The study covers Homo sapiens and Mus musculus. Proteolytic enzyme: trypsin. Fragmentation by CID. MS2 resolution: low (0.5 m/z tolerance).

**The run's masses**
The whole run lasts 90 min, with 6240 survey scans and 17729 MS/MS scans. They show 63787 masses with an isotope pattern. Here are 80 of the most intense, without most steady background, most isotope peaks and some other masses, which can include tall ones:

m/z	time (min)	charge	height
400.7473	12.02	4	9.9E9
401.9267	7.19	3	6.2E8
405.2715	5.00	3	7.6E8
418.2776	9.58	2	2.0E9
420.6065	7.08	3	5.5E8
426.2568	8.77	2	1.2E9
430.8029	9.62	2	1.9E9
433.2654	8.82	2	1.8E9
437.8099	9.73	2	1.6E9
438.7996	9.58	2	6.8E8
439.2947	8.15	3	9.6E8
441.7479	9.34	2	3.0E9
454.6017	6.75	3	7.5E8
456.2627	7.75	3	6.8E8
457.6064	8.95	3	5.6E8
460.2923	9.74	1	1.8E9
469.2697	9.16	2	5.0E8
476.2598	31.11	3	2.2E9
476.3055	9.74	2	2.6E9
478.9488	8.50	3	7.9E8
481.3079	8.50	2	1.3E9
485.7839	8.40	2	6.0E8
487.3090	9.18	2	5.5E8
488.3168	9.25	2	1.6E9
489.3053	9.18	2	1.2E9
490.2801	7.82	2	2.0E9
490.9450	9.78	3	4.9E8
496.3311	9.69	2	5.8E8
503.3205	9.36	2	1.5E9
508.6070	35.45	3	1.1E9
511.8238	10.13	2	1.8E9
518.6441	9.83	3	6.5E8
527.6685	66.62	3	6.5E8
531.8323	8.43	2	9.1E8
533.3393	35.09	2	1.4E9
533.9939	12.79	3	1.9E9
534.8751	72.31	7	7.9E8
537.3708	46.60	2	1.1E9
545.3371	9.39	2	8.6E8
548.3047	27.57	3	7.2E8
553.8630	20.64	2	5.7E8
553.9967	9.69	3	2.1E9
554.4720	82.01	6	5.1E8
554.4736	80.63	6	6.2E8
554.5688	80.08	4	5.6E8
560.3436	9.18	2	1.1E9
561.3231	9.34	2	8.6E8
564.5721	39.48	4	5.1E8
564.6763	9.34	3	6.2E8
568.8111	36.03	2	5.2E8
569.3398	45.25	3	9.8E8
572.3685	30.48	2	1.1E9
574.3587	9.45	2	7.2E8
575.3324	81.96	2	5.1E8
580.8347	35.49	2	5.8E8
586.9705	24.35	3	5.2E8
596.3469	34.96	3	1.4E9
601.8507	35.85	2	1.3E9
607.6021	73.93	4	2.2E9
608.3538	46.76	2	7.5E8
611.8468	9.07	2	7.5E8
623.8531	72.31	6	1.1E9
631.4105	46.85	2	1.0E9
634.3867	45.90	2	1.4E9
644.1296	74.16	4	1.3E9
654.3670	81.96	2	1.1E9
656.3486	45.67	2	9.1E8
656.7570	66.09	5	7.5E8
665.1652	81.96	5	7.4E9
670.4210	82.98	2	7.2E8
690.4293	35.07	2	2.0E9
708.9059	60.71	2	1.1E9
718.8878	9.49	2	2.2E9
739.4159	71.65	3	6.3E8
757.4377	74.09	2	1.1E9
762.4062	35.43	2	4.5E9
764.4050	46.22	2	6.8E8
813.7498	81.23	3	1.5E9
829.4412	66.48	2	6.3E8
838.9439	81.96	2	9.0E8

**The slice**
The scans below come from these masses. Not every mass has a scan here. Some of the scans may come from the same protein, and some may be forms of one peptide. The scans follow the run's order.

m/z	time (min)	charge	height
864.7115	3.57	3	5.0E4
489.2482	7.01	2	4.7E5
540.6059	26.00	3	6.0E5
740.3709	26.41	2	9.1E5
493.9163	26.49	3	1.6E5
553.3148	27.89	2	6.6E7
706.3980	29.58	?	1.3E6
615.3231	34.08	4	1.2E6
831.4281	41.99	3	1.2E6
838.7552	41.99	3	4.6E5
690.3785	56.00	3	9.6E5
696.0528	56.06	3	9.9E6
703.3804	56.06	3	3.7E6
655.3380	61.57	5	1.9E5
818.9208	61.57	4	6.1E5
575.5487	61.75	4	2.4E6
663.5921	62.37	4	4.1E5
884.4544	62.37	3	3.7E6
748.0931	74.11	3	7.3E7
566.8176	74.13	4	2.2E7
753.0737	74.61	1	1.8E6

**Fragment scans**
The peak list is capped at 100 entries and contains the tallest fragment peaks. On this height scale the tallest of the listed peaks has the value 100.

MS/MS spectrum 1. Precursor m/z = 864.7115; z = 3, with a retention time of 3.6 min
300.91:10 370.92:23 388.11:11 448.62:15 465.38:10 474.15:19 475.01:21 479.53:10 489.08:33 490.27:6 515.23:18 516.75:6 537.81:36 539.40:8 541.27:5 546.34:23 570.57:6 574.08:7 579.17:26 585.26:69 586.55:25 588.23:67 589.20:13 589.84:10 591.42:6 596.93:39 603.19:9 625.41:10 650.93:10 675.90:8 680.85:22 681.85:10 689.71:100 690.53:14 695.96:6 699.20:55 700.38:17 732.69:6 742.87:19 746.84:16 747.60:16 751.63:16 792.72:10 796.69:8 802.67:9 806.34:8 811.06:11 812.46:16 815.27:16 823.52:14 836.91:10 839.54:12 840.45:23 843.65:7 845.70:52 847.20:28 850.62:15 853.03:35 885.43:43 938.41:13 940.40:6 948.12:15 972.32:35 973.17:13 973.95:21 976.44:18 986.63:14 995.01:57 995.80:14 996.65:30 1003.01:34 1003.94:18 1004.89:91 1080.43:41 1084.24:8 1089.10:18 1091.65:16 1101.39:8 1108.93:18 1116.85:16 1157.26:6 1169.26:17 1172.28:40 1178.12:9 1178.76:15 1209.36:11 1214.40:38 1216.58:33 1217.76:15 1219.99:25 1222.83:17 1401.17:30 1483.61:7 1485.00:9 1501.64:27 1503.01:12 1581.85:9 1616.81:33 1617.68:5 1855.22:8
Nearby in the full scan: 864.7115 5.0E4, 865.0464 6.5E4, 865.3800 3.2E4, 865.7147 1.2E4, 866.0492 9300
Peak annotations: 585.26: y5; 699.20: y6 +N; 885.43: y8 +GE; 972.32: y9 +S; 1157.26: y11 +GQ; 579.17: y11^2+; 1214.40: y12 +G; 1501.64: y15 +TGE; 751.63: y15^2+; 1616.81: y16 +D; 1003.01: y19^2+ +HNH; 1089.10: y21^2+ +GD; 588.23: b4; 976.44: b7 +HNH; 489.08: b7^2+; 546.34: b8^2+ +D; 596.93: b9^2+ +T; 625.41: b10^2+ +G; 689.71: b11^2+ +E; 746.84: b13^2+ +GG; 811.06: b14^2+ +Q; 1004.89: b18^2+; 1116.85: b20^2+ +PQ; 1209.36: b22^2+ +QG; 1483.61: y15-18; 680.85: b11-18^2+; 938.41: b17-18^2+; 388.11: a2; 589.20: b4 isotope; 700.38: y6 isotope; 973.17: y9 isotope; 1617.68: y16 isotope
Match: [TMT6plex]-GEGDHNHDTGEGGQSGENPQQGR, probability 99%

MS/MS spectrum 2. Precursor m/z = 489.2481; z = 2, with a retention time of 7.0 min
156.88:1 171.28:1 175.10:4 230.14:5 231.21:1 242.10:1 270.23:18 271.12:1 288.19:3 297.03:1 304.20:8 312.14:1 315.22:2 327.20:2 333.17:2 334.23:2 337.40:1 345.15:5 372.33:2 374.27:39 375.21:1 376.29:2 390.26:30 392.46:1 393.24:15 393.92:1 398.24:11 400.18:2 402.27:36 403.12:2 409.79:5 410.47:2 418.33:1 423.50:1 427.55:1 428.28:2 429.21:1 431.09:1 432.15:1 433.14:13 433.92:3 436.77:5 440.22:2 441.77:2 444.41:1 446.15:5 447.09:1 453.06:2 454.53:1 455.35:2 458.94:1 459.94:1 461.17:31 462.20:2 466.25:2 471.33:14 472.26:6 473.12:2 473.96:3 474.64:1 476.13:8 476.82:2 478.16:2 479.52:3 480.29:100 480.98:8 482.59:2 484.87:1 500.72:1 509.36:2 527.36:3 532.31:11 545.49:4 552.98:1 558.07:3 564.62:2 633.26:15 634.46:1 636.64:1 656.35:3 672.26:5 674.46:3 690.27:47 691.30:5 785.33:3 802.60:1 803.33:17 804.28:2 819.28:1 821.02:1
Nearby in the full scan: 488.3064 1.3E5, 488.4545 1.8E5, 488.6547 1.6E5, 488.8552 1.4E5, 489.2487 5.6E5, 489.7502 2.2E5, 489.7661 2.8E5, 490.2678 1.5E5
Peak annotations: 304.20: y2 +ER; 433.14: y3 +E; 532.31: y4 +V; 633.26: y5 +T; 690.27: y6 +G; 402.27: y7^2+ +I; 288.19: b3 +SSI; 345.15: b4 +G; 446.15: b5 +T; 672.26: y6-18; 393.24: y7-18^2+; 270.23: b3-18; 527.36: b6-18; 656.35: b7-18; 803.33: y7 or b8; 480.29: prec-18^2+; 480.98: prec-17^2+; 447.09: b5 isotope; 691.30: y6 isotope
Match: SSIGTVEER, probability 99%

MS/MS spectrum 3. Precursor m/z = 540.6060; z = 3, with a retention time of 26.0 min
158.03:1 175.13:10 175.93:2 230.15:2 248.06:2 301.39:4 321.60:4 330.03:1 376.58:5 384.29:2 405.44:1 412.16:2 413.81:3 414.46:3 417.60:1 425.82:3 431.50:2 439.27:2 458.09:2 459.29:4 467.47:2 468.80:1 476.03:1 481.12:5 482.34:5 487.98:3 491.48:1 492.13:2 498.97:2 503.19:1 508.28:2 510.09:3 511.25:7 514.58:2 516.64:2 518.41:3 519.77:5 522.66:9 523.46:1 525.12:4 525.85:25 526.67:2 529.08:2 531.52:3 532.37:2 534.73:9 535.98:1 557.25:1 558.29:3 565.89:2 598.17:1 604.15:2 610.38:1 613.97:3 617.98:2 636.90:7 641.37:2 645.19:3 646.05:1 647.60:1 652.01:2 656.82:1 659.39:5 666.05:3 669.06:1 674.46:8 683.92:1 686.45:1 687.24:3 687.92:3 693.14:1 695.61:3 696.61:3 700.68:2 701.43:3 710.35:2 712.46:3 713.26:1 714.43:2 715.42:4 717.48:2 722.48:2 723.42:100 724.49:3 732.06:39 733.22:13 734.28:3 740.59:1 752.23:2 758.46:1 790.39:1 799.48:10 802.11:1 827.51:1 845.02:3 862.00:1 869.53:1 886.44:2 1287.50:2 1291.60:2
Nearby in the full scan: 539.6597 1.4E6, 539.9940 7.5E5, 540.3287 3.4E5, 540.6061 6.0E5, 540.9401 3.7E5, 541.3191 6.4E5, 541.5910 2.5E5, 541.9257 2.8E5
Peak annotations: 175.13: y1 +R; 481.12: y7^2+; 459.29: b2 +[TMT6plex]-TQ; 558.29: b3 +V; 659.39: b4 +T; 723.42: b10^2+; 522.66: y8-18^2+; 641.37: b4-18; 534.73: prec-18^3+
Match: [TMT6plex]-TQVTVQYMQDR plus a sodium ion in place of a proton (+21.982 Da), site not determined, probability 40%; else something else, probability 60%

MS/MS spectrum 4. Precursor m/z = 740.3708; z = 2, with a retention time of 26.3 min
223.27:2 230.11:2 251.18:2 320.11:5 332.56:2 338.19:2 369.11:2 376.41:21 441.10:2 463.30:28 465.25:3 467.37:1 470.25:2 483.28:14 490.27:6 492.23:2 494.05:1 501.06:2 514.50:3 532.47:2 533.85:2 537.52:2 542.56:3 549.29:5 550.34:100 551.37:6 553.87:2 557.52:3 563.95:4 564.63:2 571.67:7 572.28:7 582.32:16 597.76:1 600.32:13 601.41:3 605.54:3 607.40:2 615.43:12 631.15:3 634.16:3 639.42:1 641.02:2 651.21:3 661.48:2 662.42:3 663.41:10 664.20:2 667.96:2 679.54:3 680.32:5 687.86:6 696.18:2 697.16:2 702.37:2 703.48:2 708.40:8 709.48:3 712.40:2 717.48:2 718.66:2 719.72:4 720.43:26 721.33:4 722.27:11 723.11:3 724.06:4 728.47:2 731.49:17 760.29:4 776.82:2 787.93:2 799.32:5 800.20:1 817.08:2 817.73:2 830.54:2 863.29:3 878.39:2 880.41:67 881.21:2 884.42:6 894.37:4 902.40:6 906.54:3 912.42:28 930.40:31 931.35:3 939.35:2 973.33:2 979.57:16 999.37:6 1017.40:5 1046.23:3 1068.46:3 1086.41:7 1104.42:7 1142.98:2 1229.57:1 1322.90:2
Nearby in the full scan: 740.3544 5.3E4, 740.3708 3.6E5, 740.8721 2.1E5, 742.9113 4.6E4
Peak annotations: 376.41: y1 +K[TMT6plex]; 463.30: y2 +S; 550.34: y3 +S; 663.41: y4 +I; 720.43: y5 +G; 880.41: y6 +C[Carbamidomethyl]; 979.57: y7 +V; 490.27: y7^2+; 615.43: y9^2+ +SY; 338.19: b3 +SYS; 600.32: b5 +YV; 760.29: b6 +C[Carbamidomethyl]; 930.40: b8 +GI; 1017.40: b9 +S; 1104.42: b10 +S; 702.37: y5-18; 320.11: b3-18; 483.28: b4-18; 582.32: b5-18; 799.32: b7-18; 912.42: b8-18; 999.37: b9-18; 1086.41: b10-18; 902.40: a8; 731.49: prec-18^2+; 551.37: y3 isotope; 601.41: b5 isotope; 721.33: y5 isotope; 800.20: b7-18 isotope; 931.35: b8 isotope
Match: SYSYVC[Carbamidomethyl]GISSK[TMT6plex], probability 99%

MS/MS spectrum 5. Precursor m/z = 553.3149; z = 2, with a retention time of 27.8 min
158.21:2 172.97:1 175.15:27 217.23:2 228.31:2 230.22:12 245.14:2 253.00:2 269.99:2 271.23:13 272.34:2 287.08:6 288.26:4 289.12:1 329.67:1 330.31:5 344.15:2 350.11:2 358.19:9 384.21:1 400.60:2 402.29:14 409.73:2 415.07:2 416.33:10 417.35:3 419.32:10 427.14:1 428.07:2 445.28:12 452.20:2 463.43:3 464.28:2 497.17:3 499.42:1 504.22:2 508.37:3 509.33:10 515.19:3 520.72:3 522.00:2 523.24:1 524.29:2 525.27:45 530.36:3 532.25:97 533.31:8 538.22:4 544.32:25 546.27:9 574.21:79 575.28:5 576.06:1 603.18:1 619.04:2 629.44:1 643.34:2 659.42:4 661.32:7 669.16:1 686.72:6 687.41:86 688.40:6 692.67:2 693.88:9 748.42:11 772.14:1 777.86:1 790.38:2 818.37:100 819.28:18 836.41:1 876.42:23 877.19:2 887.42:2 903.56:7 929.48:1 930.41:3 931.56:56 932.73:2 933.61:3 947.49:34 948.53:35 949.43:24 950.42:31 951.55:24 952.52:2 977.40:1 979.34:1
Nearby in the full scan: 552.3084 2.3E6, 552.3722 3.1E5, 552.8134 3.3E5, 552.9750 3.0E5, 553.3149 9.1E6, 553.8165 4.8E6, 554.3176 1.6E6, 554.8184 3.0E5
Peak annotations: 175.15: y1 +R; 419.32: y3 +ML; 532.25: y4 +I; 661.32: y5 +E; 748.42: y6 +S; 287.08: b1 +[TMT6plex]-G; 358.19: b2 +A; 445.28: b3 +S; 574.21: b4 +E; 687.41: b5 +I; 818.37: b6 +M; 931.56: b7 +L; 158.21: y1-17; 271.23: y2-17; 402.29: y3-17; 643.34: y5-18; 330.31: a2; 546.27: a4; 659.42: a5; 903.56: a7; 544.32: prec-18^2+; 533.31: y4 isotope; 575.28: b4 isotope; 688.40: b5 isotope; 932.73: b7 isotope
Match: [TMT6plex]-GASEIMLR, probability 99%

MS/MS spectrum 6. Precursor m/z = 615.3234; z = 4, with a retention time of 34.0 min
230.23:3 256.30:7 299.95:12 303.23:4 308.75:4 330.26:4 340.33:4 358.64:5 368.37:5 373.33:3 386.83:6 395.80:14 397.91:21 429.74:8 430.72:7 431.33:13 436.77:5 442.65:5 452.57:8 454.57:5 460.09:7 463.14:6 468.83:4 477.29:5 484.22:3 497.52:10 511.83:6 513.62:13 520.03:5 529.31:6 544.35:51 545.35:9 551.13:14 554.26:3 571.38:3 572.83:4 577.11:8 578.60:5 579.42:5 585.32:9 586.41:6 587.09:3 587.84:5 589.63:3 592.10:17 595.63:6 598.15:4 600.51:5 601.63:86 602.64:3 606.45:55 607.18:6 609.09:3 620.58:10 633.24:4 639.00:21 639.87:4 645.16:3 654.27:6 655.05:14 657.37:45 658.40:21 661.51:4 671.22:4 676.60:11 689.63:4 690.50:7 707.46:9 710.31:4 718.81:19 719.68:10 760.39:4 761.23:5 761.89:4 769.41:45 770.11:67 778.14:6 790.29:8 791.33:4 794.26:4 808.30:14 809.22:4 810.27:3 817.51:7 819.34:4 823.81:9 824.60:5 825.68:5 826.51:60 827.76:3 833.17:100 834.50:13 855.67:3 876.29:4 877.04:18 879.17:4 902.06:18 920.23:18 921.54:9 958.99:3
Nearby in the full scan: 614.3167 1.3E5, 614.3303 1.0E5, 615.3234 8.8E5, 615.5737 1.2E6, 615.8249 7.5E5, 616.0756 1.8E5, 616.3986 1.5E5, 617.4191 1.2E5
Peak annotations: 303.23: y2 +QR; 431.33: y3 +Q; 544.35: y4 +L; 657.37: y5 +L; 397.91: y6^2+ +H; 718.81: y11^2+; 769.41: y12^2+ +T; 513.62: y12^3+; 551.13: y13^3+ +L; 920.23: y15^2+ +ST; 707.46: b4; 808.30: b5 +T; 921.54: b6 +L; 833.17: b12^2+; 601.63: b13^3+ +H; 790.29: b5-18; 545.35: y4 isotope; 658.40: y5 isotope; 791.33: b5-18 isotope; 809.22: b5 isotope
Match: [TMT6plex]-ETC[Carbamidomethyl]STLTERPPYHLLQQR, probability 99%

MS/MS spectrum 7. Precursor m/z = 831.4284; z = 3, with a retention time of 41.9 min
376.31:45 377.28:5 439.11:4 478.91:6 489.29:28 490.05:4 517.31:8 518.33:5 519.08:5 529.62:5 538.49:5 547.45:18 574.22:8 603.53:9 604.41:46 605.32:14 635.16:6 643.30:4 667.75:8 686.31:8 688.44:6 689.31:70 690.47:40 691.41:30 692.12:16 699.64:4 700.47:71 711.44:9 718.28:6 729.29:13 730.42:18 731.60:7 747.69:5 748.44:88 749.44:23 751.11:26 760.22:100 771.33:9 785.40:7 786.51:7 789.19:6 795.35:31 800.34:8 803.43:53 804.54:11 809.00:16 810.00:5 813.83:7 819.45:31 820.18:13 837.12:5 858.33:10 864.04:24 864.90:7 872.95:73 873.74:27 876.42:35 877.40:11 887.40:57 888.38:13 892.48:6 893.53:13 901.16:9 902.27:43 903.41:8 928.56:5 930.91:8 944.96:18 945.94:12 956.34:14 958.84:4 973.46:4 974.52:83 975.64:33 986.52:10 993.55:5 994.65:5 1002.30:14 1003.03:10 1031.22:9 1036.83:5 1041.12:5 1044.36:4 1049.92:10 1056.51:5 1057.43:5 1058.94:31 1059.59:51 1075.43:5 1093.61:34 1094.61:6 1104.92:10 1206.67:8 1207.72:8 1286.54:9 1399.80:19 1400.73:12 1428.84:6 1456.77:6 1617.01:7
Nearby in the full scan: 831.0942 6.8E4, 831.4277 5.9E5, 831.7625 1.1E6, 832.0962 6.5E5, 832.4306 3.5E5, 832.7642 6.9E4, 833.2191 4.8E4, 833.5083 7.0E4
Peak annotations: 376.31: y1 +K[TMT6plex]; 604.41: y3 +DL; 748.44: y5 +GS; 819.45: y6 +A; 876.42: y7 +G; 1093.61: y9 +GC[Carbamidomethyl]; 547.45: y9^2+; 1206.67: y10 +L; 667.75: y11^2+ +Q; 711.44: y12^2+ +S; 760.22: y13^2+ +P; 803.43: y14^2+ +S; 902.27: y16^2+ +PT; 517.31: b3 +[TMT6plex]-SSL; 574.22: b4 +G; 689.31: b5 +D; 887.40: b7 +PT; 974.52: b8 +S; 1286.54: b11 +PSQ; 1399.80: b12 +L; 700.47: b12^2+; 1456.77: b13 +G; 729.29: b13^2+; 809.00: b14^2+ +C[Carbamidomethyl]; 872.95: b16^2+ +GA; 944.96: b18^2+ +GS; 1058.94: b20^2+ +DL; 730.42: y5-18; 751.11: y13-18^2+; 893.53: y16-18^2+; 864.04: b16-18^2+; 892.48: b17-18^2+; 993.55: b19-18^2+; 489.29: y2 or a3; 377.28: y1 isotope; 605.32: y3 isotope; 690.47: b5 isotope; 731.60: y5-18 isotope; 749.44: y5 isotope; 877.40: y7 isotope; 888.38: b7 isotope; 975.64: b8 isotope; 1094.61: y9 isotope; 1400.73: b12 isotope
Match: [TMT6plex]-SSLGDPTSPSQLGC[Carbamidomethyl]GAGSDLK[TMT6plex], probability 99%

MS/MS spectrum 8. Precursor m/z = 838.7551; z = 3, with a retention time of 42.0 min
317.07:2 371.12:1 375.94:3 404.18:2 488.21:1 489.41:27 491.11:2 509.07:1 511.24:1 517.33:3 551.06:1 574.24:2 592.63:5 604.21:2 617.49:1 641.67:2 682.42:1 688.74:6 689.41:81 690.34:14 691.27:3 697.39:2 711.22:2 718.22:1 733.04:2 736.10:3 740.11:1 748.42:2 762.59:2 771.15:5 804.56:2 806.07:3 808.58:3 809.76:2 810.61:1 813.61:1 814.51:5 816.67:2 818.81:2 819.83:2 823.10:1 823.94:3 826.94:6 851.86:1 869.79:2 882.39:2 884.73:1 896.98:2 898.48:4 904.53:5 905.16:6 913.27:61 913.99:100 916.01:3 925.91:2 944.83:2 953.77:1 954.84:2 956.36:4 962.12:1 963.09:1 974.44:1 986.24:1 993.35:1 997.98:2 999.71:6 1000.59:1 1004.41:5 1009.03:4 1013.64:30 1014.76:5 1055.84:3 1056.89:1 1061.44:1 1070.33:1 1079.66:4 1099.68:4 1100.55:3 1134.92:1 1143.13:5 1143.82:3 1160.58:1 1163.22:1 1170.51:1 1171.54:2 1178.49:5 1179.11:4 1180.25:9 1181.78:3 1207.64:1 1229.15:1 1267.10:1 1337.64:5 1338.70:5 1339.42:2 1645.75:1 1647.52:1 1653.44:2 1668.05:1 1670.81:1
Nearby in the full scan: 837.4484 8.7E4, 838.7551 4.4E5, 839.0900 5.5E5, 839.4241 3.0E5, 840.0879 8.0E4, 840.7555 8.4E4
Peak annotations: no ion series assigned
Match: unidentified

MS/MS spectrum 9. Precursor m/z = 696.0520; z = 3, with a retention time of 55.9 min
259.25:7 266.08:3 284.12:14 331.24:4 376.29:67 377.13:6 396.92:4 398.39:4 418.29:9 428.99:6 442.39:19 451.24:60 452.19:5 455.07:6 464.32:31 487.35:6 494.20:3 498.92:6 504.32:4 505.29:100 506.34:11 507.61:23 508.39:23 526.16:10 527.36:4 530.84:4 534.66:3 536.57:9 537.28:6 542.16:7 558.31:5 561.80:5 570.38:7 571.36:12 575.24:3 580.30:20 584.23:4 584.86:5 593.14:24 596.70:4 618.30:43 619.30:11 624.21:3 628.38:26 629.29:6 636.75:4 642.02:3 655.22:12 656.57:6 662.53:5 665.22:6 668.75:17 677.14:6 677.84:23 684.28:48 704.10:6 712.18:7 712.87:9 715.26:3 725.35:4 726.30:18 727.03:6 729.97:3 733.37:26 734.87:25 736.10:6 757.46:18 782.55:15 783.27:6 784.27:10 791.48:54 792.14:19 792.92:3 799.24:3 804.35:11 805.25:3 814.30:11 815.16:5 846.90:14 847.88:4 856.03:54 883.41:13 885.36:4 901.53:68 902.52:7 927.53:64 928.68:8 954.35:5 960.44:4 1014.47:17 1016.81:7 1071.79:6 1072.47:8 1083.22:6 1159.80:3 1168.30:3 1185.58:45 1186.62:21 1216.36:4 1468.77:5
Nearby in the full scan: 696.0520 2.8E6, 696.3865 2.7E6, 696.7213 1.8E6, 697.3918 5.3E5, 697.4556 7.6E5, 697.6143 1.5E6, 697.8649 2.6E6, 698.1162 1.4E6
Peak annotations: 376.29: y1 +K[TMT6plex]; 505.29: y2 +E; 618.30: y3 +L; 733.37: y4 +D; 804.35: y5 +A; 901.53: y6 +P; 451.24: y6^2+; 1072.47: y8 +GN; 580.30: y9^2+ +S; 636.75: y10^2+ +L; 729.97: y12^2+ +EG; 331.24: b1 +[TMT6plex]-T; 418.29: b2 +S; 628.38: b4 +PI; 757.46: b5 +E; 814.30: b6 +G; 927.53: b7 +L; 464.32: b7^2+; 1014.47: b8 +S; 1185.58: b10 +GN; 593.14: b10^2+; 642.02: b11^2+ +P; 677.84: b12^2+ +A; 1468.77: b13 +D; 734.87: b13^2+; 791.48: b14^2+ +L; 856.03: b15^2+ +E; 883.41: y6-18; 571.36: y9-18^2+; 782.55: b14-18^2+; 846.90: b15-18^2+; 536.57: b9^2+ or y8^2+; 377.13: y1 isotope; 506.34: y2 isotope; 619.30: y3 isotope; 629.29: b4 isotope; 805.25: y5 isotope; 815.16: b6 isotope; 902.52: y6 isotope; 928.68: b7 isotope; 1186.62: b10 isotope
Match: [TMT6plex]-TSPIEGLSGNPADLEK[TMT6plex], probability 99%

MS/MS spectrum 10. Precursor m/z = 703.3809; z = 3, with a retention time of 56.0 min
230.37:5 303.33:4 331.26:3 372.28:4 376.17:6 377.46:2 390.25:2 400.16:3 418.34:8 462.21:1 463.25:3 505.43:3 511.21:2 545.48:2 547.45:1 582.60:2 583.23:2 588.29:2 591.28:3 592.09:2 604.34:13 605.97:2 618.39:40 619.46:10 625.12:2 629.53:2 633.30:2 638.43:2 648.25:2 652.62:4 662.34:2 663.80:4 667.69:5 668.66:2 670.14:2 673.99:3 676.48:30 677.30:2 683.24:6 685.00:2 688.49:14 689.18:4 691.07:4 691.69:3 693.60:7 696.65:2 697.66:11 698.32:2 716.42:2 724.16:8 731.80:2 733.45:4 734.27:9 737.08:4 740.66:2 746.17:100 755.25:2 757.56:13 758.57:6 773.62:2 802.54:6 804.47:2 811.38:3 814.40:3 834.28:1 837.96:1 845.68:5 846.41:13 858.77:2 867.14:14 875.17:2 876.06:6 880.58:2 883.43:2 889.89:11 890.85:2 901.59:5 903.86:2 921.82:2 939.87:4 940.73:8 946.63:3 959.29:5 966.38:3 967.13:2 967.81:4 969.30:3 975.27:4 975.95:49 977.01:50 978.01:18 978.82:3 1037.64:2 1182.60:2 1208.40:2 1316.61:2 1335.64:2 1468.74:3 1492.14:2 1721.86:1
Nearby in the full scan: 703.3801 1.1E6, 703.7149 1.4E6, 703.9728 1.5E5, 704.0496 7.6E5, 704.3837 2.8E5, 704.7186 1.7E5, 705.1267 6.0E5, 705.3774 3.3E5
Peak annotations: no ion series assigned
Match: no peptide assigned

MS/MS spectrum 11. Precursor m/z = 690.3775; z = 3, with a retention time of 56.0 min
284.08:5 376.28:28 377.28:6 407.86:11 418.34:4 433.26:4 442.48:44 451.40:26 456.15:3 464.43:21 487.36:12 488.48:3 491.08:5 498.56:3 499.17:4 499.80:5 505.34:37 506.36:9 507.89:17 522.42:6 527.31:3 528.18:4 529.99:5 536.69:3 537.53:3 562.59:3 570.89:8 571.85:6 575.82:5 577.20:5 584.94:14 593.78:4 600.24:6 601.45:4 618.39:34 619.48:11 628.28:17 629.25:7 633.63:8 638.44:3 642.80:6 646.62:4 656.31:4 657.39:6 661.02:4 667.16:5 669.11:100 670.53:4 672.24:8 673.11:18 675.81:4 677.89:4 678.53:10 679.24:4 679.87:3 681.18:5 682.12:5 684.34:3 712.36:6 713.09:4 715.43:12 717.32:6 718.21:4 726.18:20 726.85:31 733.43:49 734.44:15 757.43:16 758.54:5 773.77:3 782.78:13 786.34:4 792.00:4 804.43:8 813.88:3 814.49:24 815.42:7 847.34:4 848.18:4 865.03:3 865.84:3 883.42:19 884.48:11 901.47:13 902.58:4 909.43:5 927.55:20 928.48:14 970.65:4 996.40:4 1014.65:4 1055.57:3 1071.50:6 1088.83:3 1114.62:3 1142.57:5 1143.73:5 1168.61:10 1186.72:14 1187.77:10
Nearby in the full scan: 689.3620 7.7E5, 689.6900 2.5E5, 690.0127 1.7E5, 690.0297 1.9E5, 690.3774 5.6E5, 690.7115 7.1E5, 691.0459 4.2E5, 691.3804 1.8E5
Relative to scan 9, the neutral mass is about 17.02 Da lighter. Shared peaks include that scan's b8, y1, y2, y3, y4, y5, y6 and y6^2+. Shifted by that mass, divided by the ion's charge: that scan's b10 to 1168.61, b10^2+ to 584.94, b12^2+ to 669.11, b13^2+ to 726.85, b14^2+ to 782.78.
Peak annotations: 376.28: y1 +K[TMT6plex]; 505.34: y2 +E; 618.39: y3 +L; 733.43: y4 +D; 804.43: y5 +A; 901.47: y6 +P; 451.40: y6^2+; 1055.57: y8 +GN[Ammonia-loss]; 1142.57: y9 +S; 418.34: b2 +[TMT6plex]-TS; 757.43: b5 +PIE; 814.49: b6 +G; 407.86: b6^2+; 927.55: b7 +L; 464.43: b7^2+; 1014.65: b8 +S; 507.89: b8^2+; 1071.50: b9 +G; 1168.61: b10 +N[Ammonia-loss]; 584.94: b10^2+; 669.11: b12^2+ +PA; 726.85: b13^2+ +D; 782.78: b14^2+ +L; 715.43: y4-18; 883.42: y6-18; 487.36: a3 or y2-18; 628.28: y10^2+ or b4; 377.28: y1 isotope; 506.36: y2 isotope; 619.48: y3 isotope; 734.44: y4 isotope; 758.54: b5 isotope; 815.42: b6 isotope; 902.58: y6 isotope; 928.48: b7 isotope
Match: [TMT6plex]-TSPIEGLSGN[Ammonia-loss]PADLEK[TMT6plex], probability 75%; else something else, probability 25%

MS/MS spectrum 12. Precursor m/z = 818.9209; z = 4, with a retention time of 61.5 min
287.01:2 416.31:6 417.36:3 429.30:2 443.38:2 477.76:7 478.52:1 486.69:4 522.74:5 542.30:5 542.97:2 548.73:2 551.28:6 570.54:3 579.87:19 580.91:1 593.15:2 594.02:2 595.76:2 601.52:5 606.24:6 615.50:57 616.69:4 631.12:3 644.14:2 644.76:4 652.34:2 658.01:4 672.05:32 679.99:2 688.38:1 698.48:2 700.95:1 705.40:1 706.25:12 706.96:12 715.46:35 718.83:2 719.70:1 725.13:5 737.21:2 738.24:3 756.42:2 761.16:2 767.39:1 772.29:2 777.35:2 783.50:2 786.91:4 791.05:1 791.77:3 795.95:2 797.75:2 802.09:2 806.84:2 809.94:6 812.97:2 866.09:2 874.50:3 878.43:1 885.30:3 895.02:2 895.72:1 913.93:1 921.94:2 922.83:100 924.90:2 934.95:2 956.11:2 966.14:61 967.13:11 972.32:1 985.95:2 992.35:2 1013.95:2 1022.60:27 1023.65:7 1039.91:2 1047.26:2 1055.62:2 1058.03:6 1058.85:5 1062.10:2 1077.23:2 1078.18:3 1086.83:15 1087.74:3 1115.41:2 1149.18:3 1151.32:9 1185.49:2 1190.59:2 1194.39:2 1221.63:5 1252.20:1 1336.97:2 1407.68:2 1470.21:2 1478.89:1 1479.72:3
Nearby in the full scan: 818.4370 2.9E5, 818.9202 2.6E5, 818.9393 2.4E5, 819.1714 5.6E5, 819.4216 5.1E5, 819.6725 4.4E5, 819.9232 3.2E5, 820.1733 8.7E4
Peak annotations: 922.83: y16^2+; 966.14: y17^2+ +S; 1022.60: y18^2+ +L; 1058.03: y19^2+ +A; 1086.83: y20^2+ +G; 1151.32: y21^2+ +E; 885.30: b6; 443.38: b6^2+; 551.28: b8^2+ +SE; 579.87: b9^2+ +G; 672.05: b11^2+ +AL; 715.46: b12^2+ +S; 615.50: b10^2+ or y16^3+
Match: [TMT6plex]-GHSTC[Carbamidomethyl]LSEGALSPDGTVLATASHDGFVK[TMT6plex], probability 99%

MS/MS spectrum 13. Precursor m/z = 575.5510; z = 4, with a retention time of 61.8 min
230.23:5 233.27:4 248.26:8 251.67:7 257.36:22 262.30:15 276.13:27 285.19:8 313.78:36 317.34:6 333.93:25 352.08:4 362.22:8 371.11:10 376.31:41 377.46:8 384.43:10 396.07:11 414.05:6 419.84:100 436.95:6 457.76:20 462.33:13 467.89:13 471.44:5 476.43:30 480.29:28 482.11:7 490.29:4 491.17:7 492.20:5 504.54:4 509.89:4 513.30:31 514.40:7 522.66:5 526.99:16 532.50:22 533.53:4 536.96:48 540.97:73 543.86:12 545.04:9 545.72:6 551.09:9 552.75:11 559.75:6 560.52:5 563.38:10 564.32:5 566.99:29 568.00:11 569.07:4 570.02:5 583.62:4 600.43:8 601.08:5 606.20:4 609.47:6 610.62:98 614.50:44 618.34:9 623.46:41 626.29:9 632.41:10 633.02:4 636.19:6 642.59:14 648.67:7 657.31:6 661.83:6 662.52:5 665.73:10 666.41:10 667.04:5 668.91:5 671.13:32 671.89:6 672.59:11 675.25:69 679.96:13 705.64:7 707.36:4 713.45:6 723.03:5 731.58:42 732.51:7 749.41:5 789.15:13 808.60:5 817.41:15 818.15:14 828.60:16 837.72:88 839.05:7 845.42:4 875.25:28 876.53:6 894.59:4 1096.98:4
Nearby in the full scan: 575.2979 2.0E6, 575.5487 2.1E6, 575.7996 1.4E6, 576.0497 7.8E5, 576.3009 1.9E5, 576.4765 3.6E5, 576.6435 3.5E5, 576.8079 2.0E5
Peak annotations: 376.31: y1 +K[TMT6plex]; 513.30: y2 +H; 257.36: y2^2+; 626.29: y3 +L; 313.78: y3^2+; 480.29: y6^2+ +SMD; 536.96: y7^2+ +I; 610.62: y8^2+ +F; 675.25: y9^2+ +E; 731.58: y10^2+ +L; 789.15: y11^2+ +D; 817.41: y12^2+ +G; 875.25: y13^2+ +D; 317.34: b1 +[TMT6plex]-S; 276.13: b3^2+ +PH; 666.41: b4 +D; 333.93: b4^2+; 362.22: b5^2+ +G; 419.84: b6^2+ +D; 476.43: b7^2+ +L; 540.97: b8^2+ +E; 614.50: b9^2+ +F; 671.13: b10^2+ +I; 837.72: b13^2+ +SMD; 828.60: b13-18^2+; 377.46: y1 isotope; 514.40: y2 isotope
Match: [TMT6plex]-SPHDGDLEFISMDLHK[TMT6plex], probability 99%

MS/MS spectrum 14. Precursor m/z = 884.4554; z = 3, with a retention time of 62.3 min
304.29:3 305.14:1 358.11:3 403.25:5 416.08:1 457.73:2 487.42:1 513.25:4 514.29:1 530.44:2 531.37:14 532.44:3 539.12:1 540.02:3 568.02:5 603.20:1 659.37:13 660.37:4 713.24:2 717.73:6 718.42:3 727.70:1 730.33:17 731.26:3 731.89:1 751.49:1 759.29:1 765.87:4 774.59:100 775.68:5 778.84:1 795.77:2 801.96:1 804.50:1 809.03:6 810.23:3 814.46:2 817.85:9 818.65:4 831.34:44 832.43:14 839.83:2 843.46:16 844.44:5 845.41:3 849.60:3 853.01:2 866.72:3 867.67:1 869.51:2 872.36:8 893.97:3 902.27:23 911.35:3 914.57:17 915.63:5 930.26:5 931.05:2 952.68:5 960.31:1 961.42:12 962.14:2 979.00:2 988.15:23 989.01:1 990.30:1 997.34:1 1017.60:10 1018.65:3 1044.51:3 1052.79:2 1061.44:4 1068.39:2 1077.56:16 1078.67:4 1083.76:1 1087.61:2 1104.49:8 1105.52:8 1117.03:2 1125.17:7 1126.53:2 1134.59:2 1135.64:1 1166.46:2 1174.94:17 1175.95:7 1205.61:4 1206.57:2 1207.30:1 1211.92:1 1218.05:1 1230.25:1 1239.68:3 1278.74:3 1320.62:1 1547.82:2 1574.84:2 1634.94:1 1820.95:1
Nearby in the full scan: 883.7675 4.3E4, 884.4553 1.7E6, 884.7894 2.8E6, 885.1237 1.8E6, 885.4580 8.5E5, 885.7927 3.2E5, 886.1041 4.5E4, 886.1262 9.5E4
Peak annotations: 304.29: y2 +ER; 403.25: y3 +V; 531.37: y4 +Q; 659.37: y5 +Q; 831.34: y7 +TA; 1017.60: y9 +SV; 1104.49: y10 +S; 869.51: y16^2+; 843.46: b6; 914.57: b7 +A; 1077.56: b8 +Y; 1205.61: b10 +GA; 1547.82: b13 +DNL; 774.59: b13^2+; 817.85: b14^2+ +S; 1820.95: b16 +SV; 1125.17: b20^2+; 1174.94: b21^2+ +V; 513.25: y4-18; 814.46: y7-17; 1087.61: y10-17; 809.03: b14-18^2+; 902.27: b16-18^2+; 988.15: b18-18^2+; 730.33: y6 or b5; 961.42: y18^2+ or b17^2+; 514.29: y4-18 isotope; 532.44: y4 isotope; 660.37: y5 isotope; 832.43: y7 isotope; 844.44: b6 isotope; 915.63: b7 isotope; 1078.67: b8 isotope; 1206.57: b10 isotope
Match: [TMT6plex]-SVAENIAYGADNLSSVTAQQVER, probability 99%

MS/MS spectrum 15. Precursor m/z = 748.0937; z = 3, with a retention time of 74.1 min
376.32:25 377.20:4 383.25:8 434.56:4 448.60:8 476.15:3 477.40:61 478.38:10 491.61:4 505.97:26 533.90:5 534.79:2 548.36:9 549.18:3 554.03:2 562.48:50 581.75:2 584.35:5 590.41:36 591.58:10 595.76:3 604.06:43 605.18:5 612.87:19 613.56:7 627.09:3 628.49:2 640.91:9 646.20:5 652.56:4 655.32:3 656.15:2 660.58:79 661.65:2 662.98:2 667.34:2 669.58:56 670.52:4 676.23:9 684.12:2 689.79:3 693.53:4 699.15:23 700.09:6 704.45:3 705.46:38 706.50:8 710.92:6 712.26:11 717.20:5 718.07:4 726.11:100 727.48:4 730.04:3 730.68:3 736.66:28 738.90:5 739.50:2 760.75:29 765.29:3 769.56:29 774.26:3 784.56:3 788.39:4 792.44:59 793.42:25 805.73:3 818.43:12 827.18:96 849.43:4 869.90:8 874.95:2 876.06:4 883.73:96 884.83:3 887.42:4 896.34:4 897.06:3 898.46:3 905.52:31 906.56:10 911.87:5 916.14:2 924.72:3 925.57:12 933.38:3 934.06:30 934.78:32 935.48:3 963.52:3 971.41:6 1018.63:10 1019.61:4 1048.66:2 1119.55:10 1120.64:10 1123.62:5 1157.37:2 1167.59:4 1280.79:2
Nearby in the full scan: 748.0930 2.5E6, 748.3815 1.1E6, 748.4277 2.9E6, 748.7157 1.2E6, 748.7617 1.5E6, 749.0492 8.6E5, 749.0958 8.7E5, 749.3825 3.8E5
Peak annotations: 376.32: y1 +K[TMT6plex]; 477.40: y2 +T; 590.41: y3 +I; 705.46: y4 +D; 792.44: y5 +S; 905.52: y6 +L; 1018.63: y7 +L; 739.50: y11^2+; 505.97: b8^2+; 1123.62: b9 +I; 562.48: b9^2+; 612.87: b10^2+ +T; 669.58: b11^2+ +L; 726.11: b12^2+ +L; 769.56: b13^2+ +S; 827.18: b14^2+ +D; 883.73: b15^2+ +I; 934.06: b16^2+ +T; 604.06: b10-18^2+; 660.58: b11-18^2+; 818.43: b14-17^2+ or b14-18^2+; 377.20: y1 isotope; 478.38: y2 isotope; 591.58: y3 isotope; 706.50: y4 isotope; 793.42: y5 isotope; 906.56: y6 isotope; 1019.61: y7 isotope
Match: [TMT6plex]-NGGLGHMNITLLSDITK[TMT6plex], probability 99%

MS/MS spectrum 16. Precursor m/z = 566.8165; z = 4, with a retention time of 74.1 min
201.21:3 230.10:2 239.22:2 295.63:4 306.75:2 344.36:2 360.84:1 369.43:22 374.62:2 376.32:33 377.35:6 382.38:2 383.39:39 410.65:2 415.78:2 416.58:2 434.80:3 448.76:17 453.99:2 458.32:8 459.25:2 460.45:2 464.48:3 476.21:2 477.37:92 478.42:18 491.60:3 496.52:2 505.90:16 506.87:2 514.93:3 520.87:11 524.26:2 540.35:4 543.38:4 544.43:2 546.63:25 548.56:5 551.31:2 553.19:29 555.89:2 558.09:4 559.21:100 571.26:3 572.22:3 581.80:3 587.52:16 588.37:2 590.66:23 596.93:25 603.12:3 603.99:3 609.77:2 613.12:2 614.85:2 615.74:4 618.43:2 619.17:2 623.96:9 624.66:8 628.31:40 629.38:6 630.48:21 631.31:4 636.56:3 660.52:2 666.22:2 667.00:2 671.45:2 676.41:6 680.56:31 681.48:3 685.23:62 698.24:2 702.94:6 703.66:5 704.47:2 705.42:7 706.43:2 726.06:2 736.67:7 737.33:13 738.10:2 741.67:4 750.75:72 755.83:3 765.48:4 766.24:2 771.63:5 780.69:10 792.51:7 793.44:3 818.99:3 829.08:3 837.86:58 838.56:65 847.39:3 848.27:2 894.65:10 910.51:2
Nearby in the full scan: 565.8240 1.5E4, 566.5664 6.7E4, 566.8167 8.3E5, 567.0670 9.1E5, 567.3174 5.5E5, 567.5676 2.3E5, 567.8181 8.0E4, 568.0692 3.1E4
Peak annotations: no ion series assigned
Match: not identified

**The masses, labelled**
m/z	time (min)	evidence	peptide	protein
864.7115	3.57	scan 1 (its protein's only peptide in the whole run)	[TMT6plex]-GEGDHNHDTGEGGQSGENPQQGR	Smox (or a close relative) (rests on one peptide)
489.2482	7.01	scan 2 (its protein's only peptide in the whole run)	SSIGTVEER	Pheta2 (rests on one peptide)
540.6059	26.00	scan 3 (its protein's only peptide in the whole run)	[TMT6plex]-TQVTVQYMQDR plus a sodium ion in place of a proton (+21.982 Da), site not determined (only a guess)	Mat2a, if the peptide is right (rests on one peptide)
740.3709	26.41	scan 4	SYSYVC[Carbamidomethyl]GISSK[TMT6plex]	Gmps
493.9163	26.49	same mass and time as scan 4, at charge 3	SYSYVC[Carbamidomethyl]GISSK[TMT6plex]	Gmps
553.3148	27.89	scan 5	[TMT6plex]-GASEIMLR	Atp2b4
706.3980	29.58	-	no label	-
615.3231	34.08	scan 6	[TMT6plex]-ETC[Carbamidomethyl]STLTERPPYHLLQQR	a variant or close relative of Edc4
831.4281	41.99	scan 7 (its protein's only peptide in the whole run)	[TMT6plex]-SSLGDPTSPSQLGC[Carbamidomethyl]GAGSDLK[TMT6plex]	Mindy2 (rests on one peptide)
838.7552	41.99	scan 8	no label	-
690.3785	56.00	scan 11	[TMT6plex]-TSPIEGLSGN[Ammonia-loss]PADLEK[TMT6plex] (uncertain)	Atp2b4, if the peptide is right
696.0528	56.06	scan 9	[TMT6plex]-TSPIEGLSGNPADLEK[TMT6plex]	Atp2b4
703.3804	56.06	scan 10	no label	-
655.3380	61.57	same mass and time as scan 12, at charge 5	[TMT6plex]-GHSTC[Carbamidomethyl]LSEGALSPDGTVLATASHDGFVK[TMT6plex]	Edc4
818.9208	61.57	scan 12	[TMT6plex]-GHSTC[Carbamidomethyl]LSEGALSPDGTVLATASHDGFVK[TMT6plex]	Edc4
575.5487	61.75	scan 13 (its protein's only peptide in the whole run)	[TMT6plex]-SPHDGDLEFISMDLHK[TMT6plex]	Vrk3 (rests on one peptide)
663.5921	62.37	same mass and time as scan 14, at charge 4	[TMT6plex]-SVAENIAYGADNLSSVTAQQVER	Abcb10
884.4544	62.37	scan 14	[TMT6plex]-SVAENIAYGADNLSSVTAQQVER	Abcb10
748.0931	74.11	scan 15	[TMT6plex]-NGGLGHMNITLLSDITK[TMT6plex]	Prdx3
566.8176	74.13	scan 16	no label	-
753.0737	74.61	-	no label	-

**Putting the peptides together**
- Scans 5 and 9: 2 peptides of Plasma membrane calcium-transporting ATPase 4 (Atp2b4, Q6Q477). These scans cover residues 60-75 and 593-600 of its 1205 residues. Scan 11 may belong here too.
- Scans 6 and 12: 2 peptides of Enhancer of mRNA-decapping protein 4 (Edc4, Q3UJB9) or of its close relatives.